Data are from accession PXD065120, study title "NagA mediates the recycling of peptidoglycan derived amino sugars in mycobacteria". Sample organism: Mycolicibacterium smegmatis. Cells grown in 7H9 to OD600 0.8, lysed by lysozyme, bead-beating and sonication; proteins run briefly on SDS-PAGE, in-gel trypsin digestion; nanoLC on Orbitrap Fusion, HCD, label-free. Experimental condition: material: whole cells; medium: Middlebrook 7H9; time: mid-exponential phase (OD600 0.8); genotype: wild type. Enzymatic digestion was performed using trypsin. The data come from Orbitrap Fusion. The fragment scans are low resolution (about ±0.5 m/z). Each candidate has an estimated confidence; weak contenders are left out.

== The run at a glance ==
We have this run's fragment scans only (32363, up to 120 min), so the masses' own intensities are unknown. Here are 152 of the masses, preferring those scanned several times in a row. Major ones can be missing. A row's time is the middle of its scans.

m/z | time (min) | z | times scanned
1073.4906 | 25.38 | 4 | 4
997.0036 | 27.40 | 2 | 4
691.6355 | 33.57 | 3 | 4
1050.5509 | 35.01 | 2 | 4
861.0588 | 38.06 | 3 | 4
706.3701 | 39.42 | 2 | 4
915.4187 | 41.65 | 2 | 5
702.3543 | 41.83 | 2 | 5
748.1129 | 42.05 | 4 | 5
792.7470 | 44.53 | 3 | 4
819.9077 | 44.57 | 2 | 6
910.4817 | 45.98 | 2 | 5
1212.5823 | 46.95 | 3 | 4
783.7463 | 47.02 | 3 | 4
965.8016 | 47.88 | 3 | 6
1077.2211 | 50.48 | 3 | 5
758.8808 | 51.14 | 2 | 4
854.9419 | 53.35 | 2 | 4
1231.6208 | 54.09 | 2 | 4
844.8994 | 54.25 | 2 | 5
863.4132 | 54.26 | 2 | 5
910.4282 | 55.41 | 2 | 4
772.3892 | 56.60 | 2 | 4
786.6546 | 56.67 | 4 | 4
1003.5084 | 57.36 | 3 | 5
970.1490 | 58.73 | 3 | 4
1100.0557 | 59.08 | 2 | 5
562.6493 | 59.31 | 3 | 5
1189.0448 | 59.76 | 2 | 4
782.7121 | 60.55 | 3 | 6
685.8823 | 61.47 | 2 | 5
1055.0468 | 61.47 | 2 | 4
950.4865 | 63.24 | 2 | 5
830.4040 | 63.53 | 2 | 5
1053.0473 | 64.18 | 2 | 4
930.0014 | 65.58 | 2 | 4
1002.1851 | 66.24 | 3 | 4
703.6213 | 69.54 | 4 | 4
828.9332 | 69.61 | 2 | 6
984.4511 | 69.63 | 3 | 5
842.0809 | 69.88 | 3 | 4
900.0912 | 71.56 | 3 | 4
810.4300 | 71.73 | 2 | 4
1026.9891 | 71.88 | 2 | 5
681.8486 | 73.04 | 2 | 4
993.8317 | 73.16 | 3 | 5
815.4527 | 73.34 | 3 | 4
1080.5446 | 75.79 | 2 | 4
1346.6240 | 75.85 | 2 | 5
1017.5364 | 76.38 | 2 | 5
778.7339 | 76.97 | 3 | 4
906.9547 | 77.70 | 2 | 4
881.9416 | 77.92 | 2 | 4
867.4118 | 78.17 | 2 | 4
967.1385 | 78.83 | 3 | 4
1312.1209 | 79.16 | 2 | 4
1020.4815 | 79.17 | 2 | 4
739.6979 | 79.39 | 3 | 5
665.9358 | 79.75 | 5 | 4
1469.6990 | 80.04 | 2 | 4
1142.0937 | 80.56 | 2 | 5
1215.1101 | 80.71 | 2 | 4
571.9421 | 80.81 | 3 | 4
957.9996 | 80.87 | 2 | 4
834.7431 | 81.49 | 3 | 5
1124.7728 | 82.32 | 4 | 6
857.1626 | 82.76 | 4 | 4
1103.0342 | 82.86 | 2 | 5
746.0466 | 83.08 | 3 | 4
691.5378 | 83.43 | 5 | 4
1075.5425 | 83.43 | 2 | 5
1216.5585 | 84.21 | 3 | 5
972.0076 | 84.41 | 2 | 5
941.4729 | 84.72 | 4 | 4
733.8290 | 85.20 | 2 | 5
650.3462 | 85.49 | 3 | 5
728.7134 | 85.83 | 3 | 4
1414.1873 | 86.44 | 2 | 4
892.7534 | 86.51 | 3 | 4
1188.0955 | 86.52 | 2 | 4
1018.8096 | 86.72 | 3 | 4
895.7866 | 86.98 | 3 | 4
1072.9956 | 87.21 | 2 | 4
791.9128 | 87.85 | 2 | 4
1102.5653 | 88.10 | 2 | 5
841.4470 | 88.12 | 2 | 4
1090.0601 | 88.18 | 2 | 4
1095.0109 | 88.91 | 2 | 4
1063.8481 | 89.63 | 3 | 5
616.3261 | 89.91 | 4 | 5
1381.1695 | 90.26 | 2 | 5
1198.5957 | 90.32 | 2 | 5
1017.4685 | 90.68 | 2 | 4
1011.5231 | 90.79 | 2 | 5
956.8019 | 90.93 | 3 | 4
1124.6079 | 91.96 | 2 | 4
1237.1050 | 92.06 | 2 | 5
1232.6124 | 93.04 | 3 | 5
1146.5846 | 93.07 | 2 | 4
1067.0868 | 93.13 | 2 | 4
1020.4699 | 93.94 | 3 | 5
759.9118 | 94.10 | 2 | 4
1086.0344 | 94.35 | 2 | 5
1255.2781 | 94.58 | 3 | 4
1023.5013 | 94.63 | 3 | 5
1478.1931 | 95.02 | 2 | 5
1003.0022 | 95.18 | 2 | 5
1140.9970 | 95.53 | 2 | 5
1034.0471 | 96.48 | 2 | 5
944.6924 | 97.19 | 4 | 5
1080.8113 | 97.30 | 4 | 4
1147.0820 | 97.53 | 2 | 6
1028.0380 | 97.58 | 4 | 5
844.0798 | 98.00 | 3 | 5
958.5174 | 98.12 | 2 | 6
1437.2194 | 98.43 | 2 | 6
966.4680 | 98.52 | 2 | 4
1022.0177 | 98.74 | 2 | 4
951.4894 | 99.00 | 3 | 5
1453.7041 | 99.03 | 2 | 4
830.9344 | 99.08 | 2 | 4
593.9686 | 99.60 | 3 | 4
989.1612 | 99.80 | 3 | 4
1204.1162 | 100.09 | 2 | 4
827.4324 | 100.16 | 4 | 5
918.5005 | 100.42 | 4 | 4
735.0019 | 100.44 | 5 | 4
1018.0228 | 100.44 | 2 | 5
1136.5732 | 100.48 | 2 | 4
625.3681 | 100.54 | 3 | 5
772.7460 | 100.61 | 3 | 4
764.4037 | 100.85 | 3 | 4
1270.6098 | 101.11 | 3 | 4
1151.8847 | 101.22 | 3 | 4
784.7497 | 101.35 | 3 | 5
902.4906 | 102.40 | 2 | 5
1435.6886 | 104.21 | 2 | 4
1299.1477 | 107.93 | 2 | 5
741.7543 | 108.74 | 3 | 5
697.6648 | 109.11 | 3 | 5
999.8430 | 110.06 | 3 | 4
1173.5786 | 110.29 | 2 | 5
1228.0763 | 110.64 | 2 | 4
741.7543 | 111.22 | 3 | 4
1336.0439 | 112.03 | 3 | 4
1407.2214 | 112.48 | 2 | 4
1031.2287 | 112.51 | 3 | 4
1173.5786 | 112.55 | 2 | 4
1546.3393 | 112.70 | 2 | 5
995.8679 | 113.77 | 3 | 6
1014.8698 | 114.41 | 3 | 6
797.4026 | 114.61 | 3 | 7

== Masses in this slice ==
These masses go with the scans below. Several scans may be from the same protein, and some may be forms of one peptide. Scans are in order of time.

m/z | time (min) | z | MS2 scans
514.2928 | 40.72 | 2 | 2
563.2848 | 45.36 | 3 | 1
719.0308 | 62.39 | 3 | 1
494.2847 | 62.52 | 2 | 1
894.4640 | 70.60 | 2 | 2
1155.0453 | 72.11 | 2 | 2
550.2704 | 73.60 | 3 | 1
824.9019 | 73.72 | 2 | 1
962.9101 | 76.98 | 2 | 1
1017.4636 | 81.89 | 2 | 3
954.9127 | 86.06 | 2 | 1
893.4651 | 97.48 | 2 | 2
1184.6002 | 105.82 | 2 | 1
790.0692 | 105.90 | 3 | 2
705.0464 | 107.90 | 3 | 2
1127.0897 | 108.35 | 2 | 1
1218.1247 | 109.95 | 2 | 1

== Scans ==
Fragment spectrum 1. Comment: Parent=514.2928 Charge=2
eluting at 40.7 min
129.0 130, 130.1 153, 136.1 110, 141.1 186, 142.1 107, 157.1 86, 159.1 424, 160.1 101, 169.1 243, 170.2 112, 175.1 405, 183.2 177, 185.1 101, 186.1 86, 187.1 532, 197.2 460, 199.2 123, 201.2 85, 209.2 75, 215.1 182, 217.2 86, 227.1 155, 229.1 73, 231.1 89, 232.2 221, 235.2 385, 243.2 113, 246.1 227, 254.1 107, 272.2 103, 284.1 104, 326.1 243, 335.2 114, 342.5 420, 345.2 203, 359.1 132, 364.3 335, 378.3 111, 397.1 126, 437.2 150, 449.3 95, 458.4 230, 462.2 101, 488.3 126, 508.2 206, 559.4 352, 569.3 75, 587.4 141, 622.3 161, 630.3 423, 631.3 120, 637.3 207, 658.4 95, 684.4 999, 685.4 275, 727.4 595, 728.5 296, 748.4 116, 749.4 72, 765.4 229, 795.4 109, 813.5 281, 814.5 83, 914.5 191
Candidates:
1) LTEPELVAR (99%)
From: Alanine and proline rich protein (MSMEG_0368, A0QPE3)
Ions assigned:
175.1	y1
246.1	y2
345.2	y3
458.4	y4
587.4	y5
684.4	y6
342.5	y6(2+)
813.5	y7
914.5	y8
215.1	b2
157.1	y1-H2O
229.1	y2-NH3
569.3	y5-H2O
795.4	y7-H2O
197.2	b2-H2O
326.1	b3-H2O
187.1	a2
685.4	y6+i
814.5	y7+i

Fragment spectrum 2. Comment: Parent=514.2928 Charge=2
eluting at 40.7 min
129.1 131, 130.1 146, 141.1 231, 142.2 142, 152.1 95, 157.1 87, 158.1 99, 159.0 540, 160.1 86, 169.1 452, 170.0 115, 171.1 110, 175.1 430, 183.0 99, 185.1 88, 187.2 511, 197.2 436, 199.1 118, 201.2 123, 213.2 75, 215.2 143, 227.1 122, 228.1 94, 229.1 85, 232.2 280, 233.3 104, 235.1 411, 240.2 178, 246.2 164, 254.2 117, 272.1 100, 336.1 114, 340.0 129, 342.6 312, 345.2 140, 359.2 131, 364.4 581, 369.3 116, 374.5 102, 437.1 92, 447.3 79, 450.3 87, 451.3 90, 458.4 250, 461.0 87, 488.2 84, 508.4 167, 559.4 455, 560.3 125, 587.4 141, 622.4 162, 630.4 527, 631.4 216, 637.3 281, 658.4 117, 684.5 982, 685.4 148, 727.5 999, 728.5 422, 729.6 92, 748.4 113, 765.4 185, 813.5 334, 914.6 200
The same precursor as scan 1 and at about the same time. Recurring here: scan 1's y1, y2, y3, y4, y5, y6, y7 and y8.
Candidates:
1) LTEPELVAR (99%)
From: Alanine and proline rich protein (MSMEG_0368, A0QPE3)
Ions assigned:
175.1	y1
246.2	y2
345.2	y3
458.4	y4
587.4	y5
684.5	y6
813.5	y7
914.6	y8
215.2	b2
197.2	b2-H2O
187.2	a2
685.4	y6+i

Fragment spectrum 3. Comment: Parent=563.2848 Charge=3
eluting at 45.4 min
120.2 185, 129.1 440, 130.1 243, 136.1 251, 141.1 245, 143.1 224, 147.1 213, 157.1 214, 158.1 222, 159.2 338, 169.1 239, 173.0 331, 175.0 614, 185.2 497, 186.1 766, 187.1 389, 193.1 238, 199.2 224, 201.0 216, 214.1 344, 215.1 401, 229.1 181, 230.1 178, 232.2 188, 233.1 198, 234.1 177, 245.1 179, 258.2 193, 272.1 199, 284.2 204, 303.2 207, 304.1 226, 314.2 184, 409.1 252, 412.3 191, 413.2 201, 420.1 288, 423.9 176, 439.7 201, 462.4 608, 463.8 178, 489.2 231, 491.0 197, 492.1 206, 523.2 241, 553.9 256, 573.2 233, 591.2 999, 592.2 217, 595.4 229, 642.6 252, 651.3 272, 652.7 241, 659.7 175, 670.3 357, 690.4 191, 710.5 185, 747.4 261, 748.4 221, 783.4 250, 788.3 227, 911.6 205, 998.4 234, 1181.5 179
Candidates:
1) AGEGHAFISAGVETVSR (90%)
From: Beta-ketoadipyl CoA thiolase (MSMEG_5273, A0R2Y1)
Ions assigned:
175.0	y1
462.4	y4
591.2	y5
690.4	y6
747.4	y7
129.1	b2
258.2	b3
523.2	b6
670.3	b7
783.4	b8
998.4	b11
157.1	y1-H2O
245.1	y2-NH3
158.1	y1-NH3 or b4(2+)
120.2	imm(F)
592.2	y5+i

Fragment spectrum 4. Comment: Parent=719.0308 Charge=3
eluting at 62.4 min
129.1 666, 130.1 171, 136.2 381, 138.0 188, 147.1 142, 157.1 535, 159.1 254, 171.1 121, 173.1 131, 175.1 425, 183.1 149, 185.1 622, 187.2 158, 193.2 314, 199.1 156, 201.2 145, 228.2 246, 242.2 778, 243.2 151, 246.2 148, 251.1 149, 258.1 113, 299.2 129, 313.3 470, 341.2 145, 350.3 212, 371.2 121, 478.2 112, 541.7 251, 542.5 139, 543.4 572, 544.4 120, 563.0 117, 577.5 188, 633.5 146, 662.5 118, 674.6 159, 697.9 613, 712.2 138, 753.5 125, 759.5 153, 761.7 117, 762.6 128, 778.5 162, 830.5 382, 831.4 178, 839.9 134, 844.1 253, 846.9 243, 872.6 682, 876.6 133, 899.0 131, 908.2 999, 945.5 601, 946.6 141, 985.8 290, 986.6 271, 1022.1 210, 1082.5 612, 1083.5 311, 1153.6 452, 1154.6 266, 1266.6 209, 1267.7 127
Candidates:
1) LAGVAGYEGALAHDASEPSLAR (99%)
From: Amino acid aldolase or racemase-like protein (D-serine dehydratase) (MSMEI_3698, I7G3L7)
Ions assigned:
175.1	y1
246.2	y2
543.4	y5
759.5	y7
830.5	y8
945.5	y9
1082.5	y10
1153.6	y11
577.5	y11(2+)
1266.6	y12
697.9	y14(2+)
762.6	y15(2+)
844.1	y16(2+)
563.0	y16(3+)
872.6	y17(2+)
908.2	y18(2+)
185.1	b2
242.2	b3
341.2	b4
228.2	y2-H2O
753.5	y15-H2O(2+)
313.3	a4
157.1	y1-H2O or a2
899.0	b19(2+) or y18-H2O(2+)
136.2	imm(Y)
544.4	y5+i
831.4	y8+i
946.6	y9+i
1083.5	y10+i
1154.6	y11+i
1267.7	y12+i

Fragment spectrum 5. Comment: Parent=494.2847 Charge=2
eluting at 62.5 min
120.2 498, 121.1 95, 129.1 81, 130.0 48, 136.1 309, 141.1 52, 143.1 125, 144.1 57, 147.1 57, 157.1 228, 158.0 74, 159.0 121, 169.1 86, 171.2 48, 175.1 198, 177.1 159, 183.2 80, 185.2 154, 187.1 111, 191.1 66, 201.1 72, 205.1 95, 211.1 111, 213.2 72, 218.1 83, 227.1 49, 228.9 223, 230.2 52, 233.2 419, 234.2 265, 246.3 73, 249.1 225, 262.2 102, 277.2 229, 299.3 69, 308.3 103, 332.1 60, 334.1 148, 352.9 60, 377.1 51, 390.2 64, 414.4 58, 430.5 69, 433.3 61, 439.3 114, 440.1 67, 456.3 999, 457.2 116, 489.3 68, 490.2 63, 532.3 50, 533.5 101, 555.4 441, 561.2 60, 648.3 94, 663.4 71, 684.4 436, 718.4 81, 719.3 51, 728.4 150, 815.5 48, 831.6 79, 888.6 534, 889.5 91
Candidates:
1) VGFEVPLAR (99%)
From: Alanine and proline rich protein (MSMEG_0368, A0QPE3)
Ions assigned:
175.1	y1
246.3	y2
456.3	y4
228.9	y4(2+)
555.4	y5
684.4	y6
888.6	y8
157.1	b2
433.3	b4
532.3	b5
439.3	y4-NH3
129.1	a2
120.2	imm(F)
457.2	y4+i
889.5	y8+i

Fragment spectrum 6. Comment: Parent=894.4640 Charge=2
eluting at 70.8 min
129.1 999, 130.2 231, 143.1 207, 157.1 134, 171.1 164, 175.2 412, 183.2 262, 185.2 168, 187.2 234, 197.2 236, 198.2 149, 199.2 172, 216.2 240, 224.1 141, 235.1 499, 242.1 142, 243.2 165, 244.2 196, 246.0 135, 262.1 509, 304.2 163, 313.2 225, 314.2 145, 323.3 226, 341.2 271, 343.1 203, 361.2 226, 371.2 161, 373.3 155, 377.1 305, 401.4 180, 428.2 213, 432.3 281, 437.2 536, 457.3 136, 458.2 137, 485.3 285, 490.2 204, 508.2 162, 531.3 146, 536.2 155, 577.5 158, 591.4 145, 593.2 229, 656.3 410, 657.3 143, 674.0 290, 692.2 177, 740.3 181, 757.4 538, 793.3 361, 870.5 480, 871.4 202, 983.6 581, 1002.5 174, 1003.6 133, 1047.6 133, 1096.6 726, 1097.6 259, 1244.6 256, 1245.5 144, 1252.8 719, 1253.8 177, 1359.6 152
Candidates:
1) M(ox)SSDVGVILLTGNGPSPK (99%)
From: 1,4-dihydroxy-2-naphthoyl-CoA synthase (menB, A0QRD3)
Ions assigned:
244.2	y2
428.2	y4
485.3	y5
656.3	y7
757.4	y8
870.5	y9
983.6	y10
1096.6	y11
1252.8	y13
235.1	b2
437.2	b4
536.2	b5
593.2	b6
692.2	b7
129.1	y1-H2O
304.2	b3-H2O
508.2	a5
657.3	y7+i
871.4	y9+i
1097.6	y11+i
1253.8	y13+i

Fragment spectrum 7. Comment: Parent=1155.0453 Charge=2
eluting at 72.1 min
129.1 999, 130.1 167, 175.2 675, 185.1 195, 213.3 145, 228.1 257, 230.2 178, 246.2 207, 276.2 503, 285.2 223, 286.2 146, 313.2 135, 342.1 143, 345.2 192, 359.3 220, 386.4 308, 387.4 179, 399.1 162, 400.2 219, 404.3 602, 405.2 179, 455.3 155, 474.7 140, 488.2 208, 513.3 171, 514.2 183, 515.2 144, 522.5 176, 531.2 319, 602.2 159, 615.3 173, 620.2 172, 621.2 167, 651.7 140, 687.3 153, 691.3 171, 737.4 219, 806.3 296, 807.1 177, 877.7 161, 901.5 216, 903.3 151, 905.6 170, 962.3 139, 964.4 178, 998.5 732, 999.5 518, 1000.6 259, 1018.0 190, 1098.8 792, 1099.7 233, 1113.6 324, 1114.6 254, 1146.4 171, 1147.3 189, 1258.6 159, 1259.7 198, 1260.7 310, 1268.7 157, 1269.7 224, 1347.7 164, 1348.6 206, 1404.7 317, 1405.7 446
Candidates:
1) FKQTDADVGSFDGGFGSAYLAR (99%)
From: 1,4-dihydroxy-2-naphthoyl-CoA synthase (menB, A0QRD3)
Ions assigned:
175.2	y1
246.2	y2
359.3	y3
522.5	y4
737.4	y7
998.5	y10
1113.6	y11
1260.7	y12
1347.7	y13
1404.7	y14
276.2	b2
404.3	b3
691.3	b6
806.3	b7
905.6	b8
228.1	y2-H2O
386.4	b3-H2O
488.2	b4-NH3
405.2	b3+i
807.1	b7+i
999.5	y10+i
1114.6	y11+i

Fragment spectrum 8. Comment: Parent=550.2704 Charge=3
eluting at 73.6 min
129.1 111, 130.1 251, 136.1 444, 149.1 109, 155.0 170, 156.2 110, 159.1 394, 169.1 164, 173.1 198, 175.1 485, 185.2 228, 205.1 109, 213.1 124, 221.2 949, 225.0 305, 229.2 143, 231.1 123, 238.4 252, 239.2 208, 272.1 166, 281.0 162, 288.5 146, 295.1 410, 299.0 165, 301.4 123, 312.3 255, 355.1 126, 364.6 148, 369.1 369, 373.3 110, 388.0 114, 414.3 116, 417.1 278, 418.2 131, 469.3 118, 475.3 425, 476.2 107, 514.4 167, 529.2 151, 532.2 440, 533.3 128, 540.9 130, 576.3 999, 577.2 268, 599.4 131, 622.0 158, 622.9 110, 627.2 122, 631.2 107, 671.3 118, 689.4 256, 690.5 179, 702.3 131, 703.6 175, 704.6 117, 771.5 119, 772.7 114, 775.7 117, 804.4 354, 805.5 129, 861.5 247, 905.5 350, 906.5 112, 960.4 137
Candidates:
1) VPGFDDLTDITYHR (99%)
From: 1,4-dihydroxy-2-naphthoyl-CoA synthase (menB, A0QRD3)
Ions assigned:
175.1	y1
312.3	y2
475.3	y3
576.3	y4
689.4	y5
804.4	y6
905.5	y7
775.7	y13(2+)
960.4	b9
136.1	imm(Y)
476.2	y3+i
577.2	y4+i
805.5	y6+i
906.5	y7+i

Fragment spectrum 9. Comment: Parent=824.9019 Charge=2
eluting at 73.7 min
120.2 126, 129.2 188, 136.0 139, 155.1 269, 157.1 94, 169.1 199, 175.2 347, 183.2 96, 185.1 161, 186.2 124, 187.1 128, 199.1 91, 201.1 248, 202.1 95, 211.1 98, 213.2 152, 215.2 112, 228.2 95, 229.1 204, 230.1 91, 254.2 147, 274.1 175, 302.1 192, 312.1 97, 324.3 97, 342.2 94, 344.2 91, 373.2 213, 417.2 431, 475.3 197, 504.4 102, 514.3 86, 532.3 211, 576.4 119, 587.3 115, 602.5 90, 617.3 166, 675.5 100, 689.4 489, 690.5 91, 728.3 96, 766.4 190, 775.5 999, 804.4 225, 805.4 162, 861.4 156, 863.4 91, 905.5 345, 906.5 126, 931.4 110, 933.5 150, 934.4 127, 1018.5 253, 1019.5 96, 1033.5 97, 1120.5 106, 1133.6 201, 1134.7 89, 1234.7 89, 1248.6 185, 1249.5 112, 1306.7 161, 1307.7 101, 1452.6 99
The same neutral mass as scan 8, in a different charge state and at about the same time. Shared peaks include that scan's y1, y2, y3, y4, y5, y6, y7 and y13(2+).
Candidates:
1) VPGFDDLTDITYHR (99%)
From: 1,4-dihydroxy-2-naphthoyl-CoA synthase (menB, A0QRD3)
Ions assigned:
175.2	y1
312.1	y2
475.3	y3
576.4	y4
689.4	y5
804.4	y6
905.5	y7
1018.5	y8
1133.6	y9
1248.6	y10
1452.6	y12
775.5	y13(2+)
254.2	b3
157.1	y1-H2O
169.1	a2
373.2	a4
120.2	imm(F)
136.0	imm(Y)
690.5	y5+i
906.5	y7+i
1019.5	y8+i
1134.7	y9+i
1249.5	y10+i

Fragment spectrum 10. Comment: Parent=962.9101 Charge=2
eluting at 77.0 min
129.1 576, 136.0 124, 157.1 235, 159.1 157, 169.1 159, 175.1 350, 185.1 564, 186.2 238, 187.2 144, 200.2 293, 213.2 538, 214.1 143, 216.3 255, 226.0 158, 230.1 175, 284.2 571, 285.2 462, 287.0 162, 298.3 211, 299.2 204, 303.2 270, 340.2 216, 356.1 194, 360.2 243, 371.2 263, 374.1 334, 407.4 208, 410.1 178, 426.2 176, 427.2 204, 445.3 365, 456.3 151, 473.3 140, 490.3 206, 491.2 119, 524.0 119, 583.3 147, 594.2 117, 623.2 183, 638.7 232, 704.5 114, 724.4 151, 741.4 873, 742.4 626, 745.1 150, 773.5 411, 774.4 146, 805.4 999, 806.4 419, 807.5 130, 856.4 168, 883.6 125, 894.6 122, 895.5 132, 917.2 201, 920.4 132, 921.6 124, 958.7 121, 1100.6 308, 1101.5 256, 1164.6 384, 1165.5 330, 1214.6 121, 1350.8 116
Candidates:
1) SSQAASDNPFDPAM(ox)WER (99%)
From: 1,4-dihydroxy-2-naphthoyl-CoA synthase (menB, A0QRD3)
Ions assigned:
490.3	y3
805.4	y6
920.4	y7
1164.6	y9
303.2	b3
374.1	b4
445.3	b5
473.3	y3-NH3
356.1	b4-H2O
427.2	b5-H2O
157.1	b2-H2O or y1-H2O
175.1	y1 or b2
159.1	imm(W)
806.4	y6+i
1165.5	y9+i

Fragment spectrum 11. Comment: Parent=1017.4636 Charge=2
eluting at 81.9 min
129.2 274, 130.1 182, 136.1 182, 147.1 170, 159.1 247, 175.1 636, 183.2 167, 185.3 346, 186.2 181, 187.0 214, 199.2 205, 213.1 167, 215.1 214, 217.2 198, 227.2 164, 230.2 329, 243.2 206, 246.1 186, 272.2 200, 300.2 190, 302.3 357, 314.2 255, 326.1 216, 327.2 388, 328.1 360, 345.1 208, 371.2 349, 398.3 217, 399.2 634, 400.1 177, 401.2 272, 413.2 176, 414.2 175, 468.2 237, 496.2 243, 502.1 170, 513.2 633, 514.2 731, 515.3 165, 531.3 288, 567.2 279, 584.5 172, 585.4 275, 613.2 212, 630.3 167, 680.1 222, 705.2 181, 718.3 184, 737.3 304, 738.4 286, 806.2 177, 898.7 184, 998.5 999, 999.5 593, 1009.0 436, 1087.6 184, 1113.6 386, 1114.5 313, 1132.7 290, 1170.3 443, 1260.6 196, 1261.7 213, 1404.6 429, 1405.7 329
Compared with scan 7, this peptide measures about 275.16 Da lighter. The peaks in common include scan 7's y1, y2, y7, y10, y11, y12 and y14. Moved by the same mass: scan 7's b7 to 531.3 (b5 here), b8 to 630.3 (b6 here).
Candidates:
1) QTDADVGSFDGGFGSAYLAR (99%)
From: 1,4-dihydroxy-2-naphthoyl-CoA synthase (menB, A0QRD3)
Ions assigned:
175.1	y1
246.1	y2
737.3	y7
998.5	y10
1113.6	y11
1260.6	y12
1404.6	y14
230.2	b2
345.1	b3
531.3	b5
630.3	b6
213.1	b2-NH3
327.2	b3-H2O
398.3	b4-H2O
399.2	b4-NH3
513.2	b5-H2O
514.2	b5-NH3
613.2	b6-NH3
1009.0	prec-H2O(2+)
136.1	imm(Y)
400.1	b4-NH3+i
515.3	b5-NH3+i
999.5	y10+i
1114.5	y11+i
1405.7	y14+i

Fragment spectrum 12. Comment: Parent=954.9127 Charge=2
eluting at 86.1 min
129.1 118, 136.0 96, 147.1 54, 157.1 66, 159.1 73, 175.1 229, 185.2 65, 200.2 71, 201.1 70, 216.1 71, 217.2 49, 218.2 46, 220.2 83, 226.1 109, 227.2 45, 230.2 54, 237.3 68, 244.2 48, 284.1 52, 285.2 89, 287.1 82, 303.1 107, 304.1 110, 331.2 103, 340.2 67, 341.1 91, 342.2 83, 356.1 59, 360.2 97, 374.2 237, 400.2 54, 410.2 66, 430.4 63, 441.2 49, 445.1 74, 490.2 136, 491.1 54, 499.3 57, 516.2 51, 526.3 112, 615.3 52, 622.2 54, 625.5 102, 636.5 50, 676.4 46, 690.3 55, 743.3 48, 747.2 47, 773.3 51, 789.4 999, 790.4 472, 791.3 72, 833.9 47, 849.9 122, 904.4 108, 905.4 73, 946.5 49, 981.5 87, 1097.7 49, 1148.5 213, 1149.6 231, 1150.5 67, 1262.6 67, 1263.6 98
Against scan 10, the neutral mass is about 15.99 Da lighter. Recurring here: that scan's b3, b4, b5 and y3. Moved by the same mass: that scan's y6 to 789.4, y7 to 904.4, y9 to 1148.5.
Candidates:
1) SSQAASDNPFDPAMWER (99%)
From: 1,4-dihydroxy-2-naphthoyl-CoA synthase (menB, A0QRD3)
Ions assigned:
304.1	y2
490.2	y3
789.4	y6
904.4	y7
526.3	y8(2+)
1148.5	y9
1262.6	y10
303.1	b3
374.2	b4
445.1	b5
287.1	y2-NH3
285.2	b3-H2O
356.1	b4-H2O
743.3	b8-H2O
147.1	a2
175.1	b2 or y1
159.1	imm(W)
491.1	y3+i
790.4	y6+i
905.4	y7+i

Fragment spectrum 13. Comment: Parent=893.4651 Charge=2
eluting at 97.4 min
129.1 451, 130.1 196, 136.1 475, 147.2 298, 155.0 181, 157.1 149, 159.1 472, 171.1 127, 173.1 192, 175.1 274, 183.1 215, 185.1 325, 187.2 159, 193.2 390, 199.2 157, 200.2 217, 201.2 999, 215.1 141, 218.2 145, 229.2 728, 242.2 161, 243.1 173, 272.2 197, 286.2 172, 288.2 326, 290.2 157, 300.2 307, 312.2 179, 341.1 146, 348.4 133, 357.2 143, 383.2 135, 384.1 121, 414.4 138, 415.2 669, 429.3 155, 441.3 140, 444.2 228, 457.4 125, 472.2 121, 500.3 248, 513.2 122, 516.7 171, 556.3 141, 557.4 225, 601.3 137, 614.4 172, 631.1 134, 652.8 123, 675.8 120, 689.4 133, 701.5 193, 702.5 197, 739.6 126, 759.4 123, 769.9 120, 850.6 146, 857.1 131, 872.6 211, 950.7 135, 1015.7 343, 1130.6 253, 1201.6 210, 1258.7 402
Candidates:
1) DLADLGADGEQSGLALIK (99%)
From: Alanine and proline rich protein (MSMEG_0368, A0QPE3)
Ions assigned:
147.2	y1
444.2	y4
614.4	y6
701.5	y7
1015.7	y10
1130.6	y11
1201.6	y12
601.3	y12(2+)
1258.7	y13
229.2	b2
300.2	b3
415.2	b4
129.1	y1-H2O
242.2	y2-H2O
201.2	a2
272.2	a3
500.3	a5
557.4	y5 or a6

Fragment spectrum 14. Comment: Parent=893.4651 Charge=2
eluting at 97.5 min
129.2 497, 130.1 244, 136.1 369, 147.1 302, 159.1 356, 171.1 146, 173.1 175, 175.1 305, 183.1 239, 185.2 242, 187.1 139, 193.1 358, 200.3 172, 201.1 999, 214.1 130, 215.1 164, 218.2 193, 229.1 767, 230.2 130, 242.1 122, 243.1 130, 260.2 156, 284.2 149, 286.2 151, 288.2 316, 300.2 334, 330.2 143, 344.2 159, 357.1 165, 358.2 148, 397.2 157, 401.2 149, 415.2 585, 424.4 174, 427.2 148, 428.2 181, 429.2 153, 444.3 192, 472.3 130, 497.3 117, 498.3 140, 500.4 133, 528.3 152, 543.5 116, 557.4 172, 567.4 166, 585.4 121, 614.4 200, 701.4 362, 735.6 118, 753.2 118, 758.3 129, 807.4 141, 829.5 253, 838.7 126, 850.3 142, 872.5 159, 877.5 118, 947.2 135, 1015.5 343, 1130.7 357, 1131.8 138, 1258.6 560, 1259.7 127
Same precursor as scan 13 and at about the same time. Shared peaks include scan 13's b4, y1, y4, y6, y7, y10, y11 and y13.
Candidates:
1) DLADLGADGEQSGLALIK (99%)
From: Alanine and proline rich protein (MSMEG_0368, A0QPE3)
Ions assigned:
147.1	y1
260.2	y2
444.3	y4
557.4	y5
614.4	y6
701.4	y7
829.5	y8
1015.5	y10
1130.7	y11
1258.6	y13
229.1	b2
300.2	b3
415.2	b4
528.3	b5
585.4	b6
129.2	y1-H2O
242.1	y2-H2O
243.1	y2-NH3
427.2	y4-NH3
397.2	b4-H2O
753.2	b8-H2O
201.1	a2
1131.8	y11+i
1259.7	y13+i

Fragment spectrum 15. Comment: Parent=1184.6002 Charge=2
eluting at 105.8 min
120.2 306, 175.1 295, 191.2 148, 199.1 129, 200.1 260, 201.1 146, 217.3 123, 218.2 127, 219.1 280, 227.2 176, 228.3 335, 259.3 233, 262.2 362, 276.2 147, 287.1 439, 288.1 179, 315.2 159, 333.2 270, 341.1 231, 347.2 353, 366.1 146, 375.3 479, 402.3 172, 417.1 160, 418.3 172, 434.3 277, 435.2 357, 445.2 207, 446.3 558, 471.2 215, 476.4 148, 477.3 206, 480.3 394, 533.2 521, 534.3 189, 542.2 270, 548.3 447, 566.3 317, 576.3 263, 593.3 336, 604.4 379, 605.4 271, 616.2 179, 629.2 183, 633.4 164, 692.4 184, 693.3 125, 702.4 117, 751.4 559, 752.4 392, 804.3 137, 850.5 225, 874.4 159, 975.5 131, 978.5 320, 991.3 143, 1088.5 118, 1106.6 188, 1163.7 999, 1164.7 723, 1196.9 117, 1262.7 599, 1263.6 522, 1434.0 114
Candidates:
1) FAFNLIDDGLVGQQVFAGEATR (99%)
From: 1,4-dihydroxy-2-naphthoyl-CoA synthase (menB, A0QRD3)
Ions assigned:
175.1	y1
276.2	y2
347.2	y3
476.4	y4
533.2	y5
604.4	y6
751.4	y7
850.5	y8
978.5	y9
1163.7	y11
1262.7	y12
219.1	b2
366.1	b3
480.3	b4
593.3	b5
576.3	b5-NH3
804.3	b7-NH3
975.5	b9-H2O
191.2	a2
1088.5	b10-H2O or y10-H2O
1106.6	y10 or b10
534.3	y5+i
1164.7	y11+i
1263.6	y12+i

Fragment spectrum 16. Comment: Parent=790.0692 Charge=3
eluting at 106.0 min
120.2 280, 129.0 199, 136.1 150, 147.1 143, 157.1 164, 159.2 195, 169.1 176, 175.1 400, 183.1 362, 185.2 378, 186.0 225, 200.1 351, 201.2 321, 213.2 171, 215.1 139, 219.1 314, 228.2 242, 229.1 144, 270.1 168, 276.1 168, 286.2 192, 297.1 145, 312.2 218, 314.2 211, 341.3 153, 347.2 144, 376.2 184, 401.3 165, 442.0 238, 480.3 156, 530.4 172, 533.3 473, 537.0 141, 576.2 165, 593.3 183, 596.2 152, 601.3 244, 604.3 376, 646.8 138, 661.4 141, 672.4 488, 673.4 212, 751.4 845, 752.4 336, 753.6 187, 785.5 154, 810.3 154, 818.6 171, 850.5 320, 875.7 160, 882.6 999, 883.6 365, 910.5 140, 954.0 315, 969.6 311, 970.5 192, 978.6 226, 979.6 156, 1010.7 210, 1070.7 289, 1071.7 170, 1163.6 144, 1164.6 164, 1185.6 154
Same neutral mass as scan 15, in a different charge state and at about the same time. The peaks in common include that scan's y2, y3, y5, y6, y7, y8, y9 and y11.
Candidates:
1) FAFNLIDDGLVGQQVFAGEATR (99%)
From: 1,4-dihydroxy-2-naphthoyl-CoA synthase (menB, A0QRD3)
Ions assigned:
175.1	y1
276.1	y2
347.2	y3
533.3	y5
604.3	y6
751.4	y7
376.2	y7(2+)
850.5	y8
978.6	y9
1163.6	y11
219.1	b2
480.3	b4
593.3	b5
752.4	y7+i
979.6	y9+i

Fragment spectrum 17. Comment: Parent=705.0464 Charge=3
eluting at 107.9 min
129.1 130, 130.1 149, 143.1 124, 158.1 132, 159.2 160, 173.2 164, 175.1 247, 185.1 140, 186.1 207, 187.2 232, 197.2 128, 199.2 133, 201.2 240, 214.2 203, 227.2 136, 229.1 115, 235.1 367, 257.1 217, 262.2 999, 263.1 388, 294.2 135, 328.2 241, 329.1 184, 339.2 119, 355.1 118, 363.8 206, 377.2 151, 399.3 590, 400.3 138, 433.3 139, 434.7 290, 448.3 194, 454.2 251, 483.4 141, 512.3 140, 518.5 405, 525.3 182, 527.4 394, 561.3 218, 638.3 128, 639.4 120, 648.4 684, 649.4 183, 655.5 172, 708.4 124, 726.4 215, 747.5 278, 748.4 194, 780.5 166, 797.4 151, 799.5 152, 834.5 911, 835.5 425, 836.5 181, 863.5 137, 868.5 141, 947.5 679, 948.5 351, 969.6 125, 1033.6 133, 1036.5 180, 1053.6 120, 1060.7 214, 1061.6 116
Candidates:
1) QLNDALAAANALLSVSLADSR (99%)
From: Alanine and proline rich protein (MSMEG_0368, A0QPE3)
Ions assigned:
175.1	y1
262.2	y2
377.2	y3
448.3	y4
561.3	y5
648.4	y6
747.5	y7
834.5	y8
947.5	y9
1060.7	y10
655.5	b6
726.4	b7
797.4	b8
399.3	b8(2+)
868.5	b9
1053.6	b11
527.4	b11(2+)
158.1	y1-NH3
339.2	b3-NH3
454.2	b4-NH3
525.3	b5-NH3
638.3	b6-NH3
708.4	b7-H2O
780.5	b8-NH3
518.5	b11-H2O(2+)
214.2	a2
649.4	y6+i
835.5	y8+i
948.5	y9+i
1061.6	y10+i

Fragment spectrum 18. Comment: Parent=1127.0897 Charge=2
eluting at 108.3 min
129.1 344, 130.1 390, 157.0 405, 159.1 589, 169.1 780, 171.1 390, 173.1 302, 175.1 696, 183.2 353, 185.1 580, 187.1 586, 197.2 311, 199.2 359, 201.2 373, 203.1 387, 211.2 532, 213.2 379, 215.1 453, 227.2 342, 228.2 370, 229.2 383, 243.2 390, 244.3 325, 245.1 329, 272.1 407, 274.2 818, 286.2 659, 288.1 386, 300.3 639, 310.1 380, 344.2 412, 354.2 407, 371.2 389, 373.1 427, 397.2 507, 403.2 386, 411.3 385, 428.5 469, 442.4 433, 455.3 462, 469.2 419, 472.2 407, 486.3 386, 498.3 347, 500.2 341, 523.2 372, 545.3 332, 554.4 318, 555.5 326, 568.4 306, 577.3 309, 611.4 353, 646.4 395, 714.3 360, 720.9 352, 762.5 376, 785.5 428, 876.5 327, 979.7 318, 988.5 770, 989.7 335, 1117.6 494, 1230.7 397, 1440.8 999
Candidates:
1) VGELDDLAPLLEGLTATGAGGQR (90%)
From: Cobalamin biosynthesis protein CobG (cobG, I7GCC3)
Ions assigned:
175.1	y1
545.3	y6
646.4	y7
988.5	y11
1117.6	y12
1230.7	y13
1440.8	y15
720.9	y15(2+)
286.2	b3
129.1	a2
989.7	y11+i

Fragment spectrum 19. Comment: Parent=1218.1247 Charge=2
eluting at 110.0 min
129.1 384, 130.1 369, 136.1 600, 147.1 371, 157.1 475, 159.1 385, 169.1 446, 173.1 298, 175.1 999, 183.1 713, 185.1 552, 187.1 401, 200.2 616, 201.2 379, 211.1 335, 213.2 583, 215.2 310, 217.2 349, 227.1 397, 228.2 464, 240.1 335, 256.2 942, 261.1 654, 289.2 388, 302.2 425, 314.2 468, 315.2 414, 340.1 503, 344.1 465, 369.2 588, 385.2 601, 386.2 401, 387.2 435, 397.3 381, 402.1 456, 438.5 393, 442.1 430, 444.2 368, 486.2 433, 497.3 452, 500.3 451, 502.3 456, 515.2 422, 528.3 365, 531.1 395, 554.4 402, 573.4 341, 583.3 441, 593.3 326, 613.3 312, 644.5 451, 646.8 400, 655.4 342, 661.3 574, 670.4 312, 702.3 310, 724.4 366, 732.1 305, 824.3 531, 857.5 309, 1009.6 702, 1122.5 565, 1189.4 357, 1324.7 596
Candidates:
1) AIALQMEQIISDIGQYGAMLNR (99%)
From: Alanine and proline rich protein (MSMEG_0368, A0QPE3)
Ions assigned:
175.1	y1
289.2	y2
402.1	y3
661.3	y6
824.3	y7
1009.6	y9
1122.5	y10
1324.7	y12
185.1	b2
256.2	b3
369.2	b4
497.3	b5
515.2	y4-H2O
228.2	a3
157.1	a2 or y1-H2O
136.1	imm(Y)

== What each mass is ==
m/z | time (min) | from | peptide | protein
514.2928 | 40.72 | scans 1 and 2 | LTEPELVAR | Alanine and proline rich protein (A0QPE3)
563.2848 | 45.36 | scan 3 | AGEGHAFISAGVETVSR | Beta-ketoadipyl CoA thiolase (A0R2Y1)
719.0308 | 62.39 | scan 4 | LAGVAGYEGALAHDASEPSLAR | Amino acid aldolase or racemase-like protein (D-serine dehydratase) (I7G3L7)
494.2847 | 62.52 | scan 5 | VGFEVPLAR | Alanine and proline rich protein (A0QPE3)
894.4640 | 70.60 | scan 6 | M(ox)SSDVGVILLTGNGPSPK | menB
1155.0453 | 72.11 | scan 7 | FKQTDADVGSFDGGFGSAYLAR | menB
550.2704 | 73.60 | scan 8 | VPGFDDLTDITYHR | menB
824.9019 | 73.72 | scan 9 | VPGFDDLTDITYHR | menB
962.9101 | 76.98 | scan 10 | SSQAASDNPFDPAM(ox)WER | menB
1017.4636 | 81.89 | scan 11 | QTDADVGSFDGGFGSAYLAR | menB
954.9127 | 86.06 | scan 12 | SSQAASDNPFDPAMWER | menB
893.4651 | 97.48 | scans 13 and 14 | DLADLGADGEQSGLALIK | Alanine and proline rich protein (A0QPE3)
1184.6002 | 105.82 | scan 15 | FAFNLIDDGLVGQQVFAGEATR | menB
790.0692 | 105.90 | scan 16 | FAFNLIDDGLVGQQVFAGEATR | menB
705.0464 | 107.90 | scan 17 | QLNDALAAANALLSVSLADSR | Alanine and proline rich protein (A0QPE3)
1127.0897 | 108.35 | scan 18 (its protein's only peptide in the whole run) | VGELDDLAPLLEGLTATGAGGQR | cobG (rests on one peptide)
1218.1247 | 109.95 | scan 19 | AIALQMEQIISDIGQYGAMLNR | Alanine and proline rich protein (A0QPE3)

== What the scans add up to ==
- Scans 1, 2, 5, 13, 14, 17 and 19: 5 peptides of Alanine and proline rich protein (MSMEG_0368, A0QPE3). These scans cover residues 52-60, 64-81, 190-211 and 331-360 of its 488 residues.
- Scans 6, 7, 8, 9, 10, 11, 12, 15 and 16: 6 peptides of 1,4-dihydroxy-2-naphthoyl-CoA synthase (menB, A0QRD3). These scans cover residues 2-32, 73-90, 176-197 and 258-279 of its 309 residues.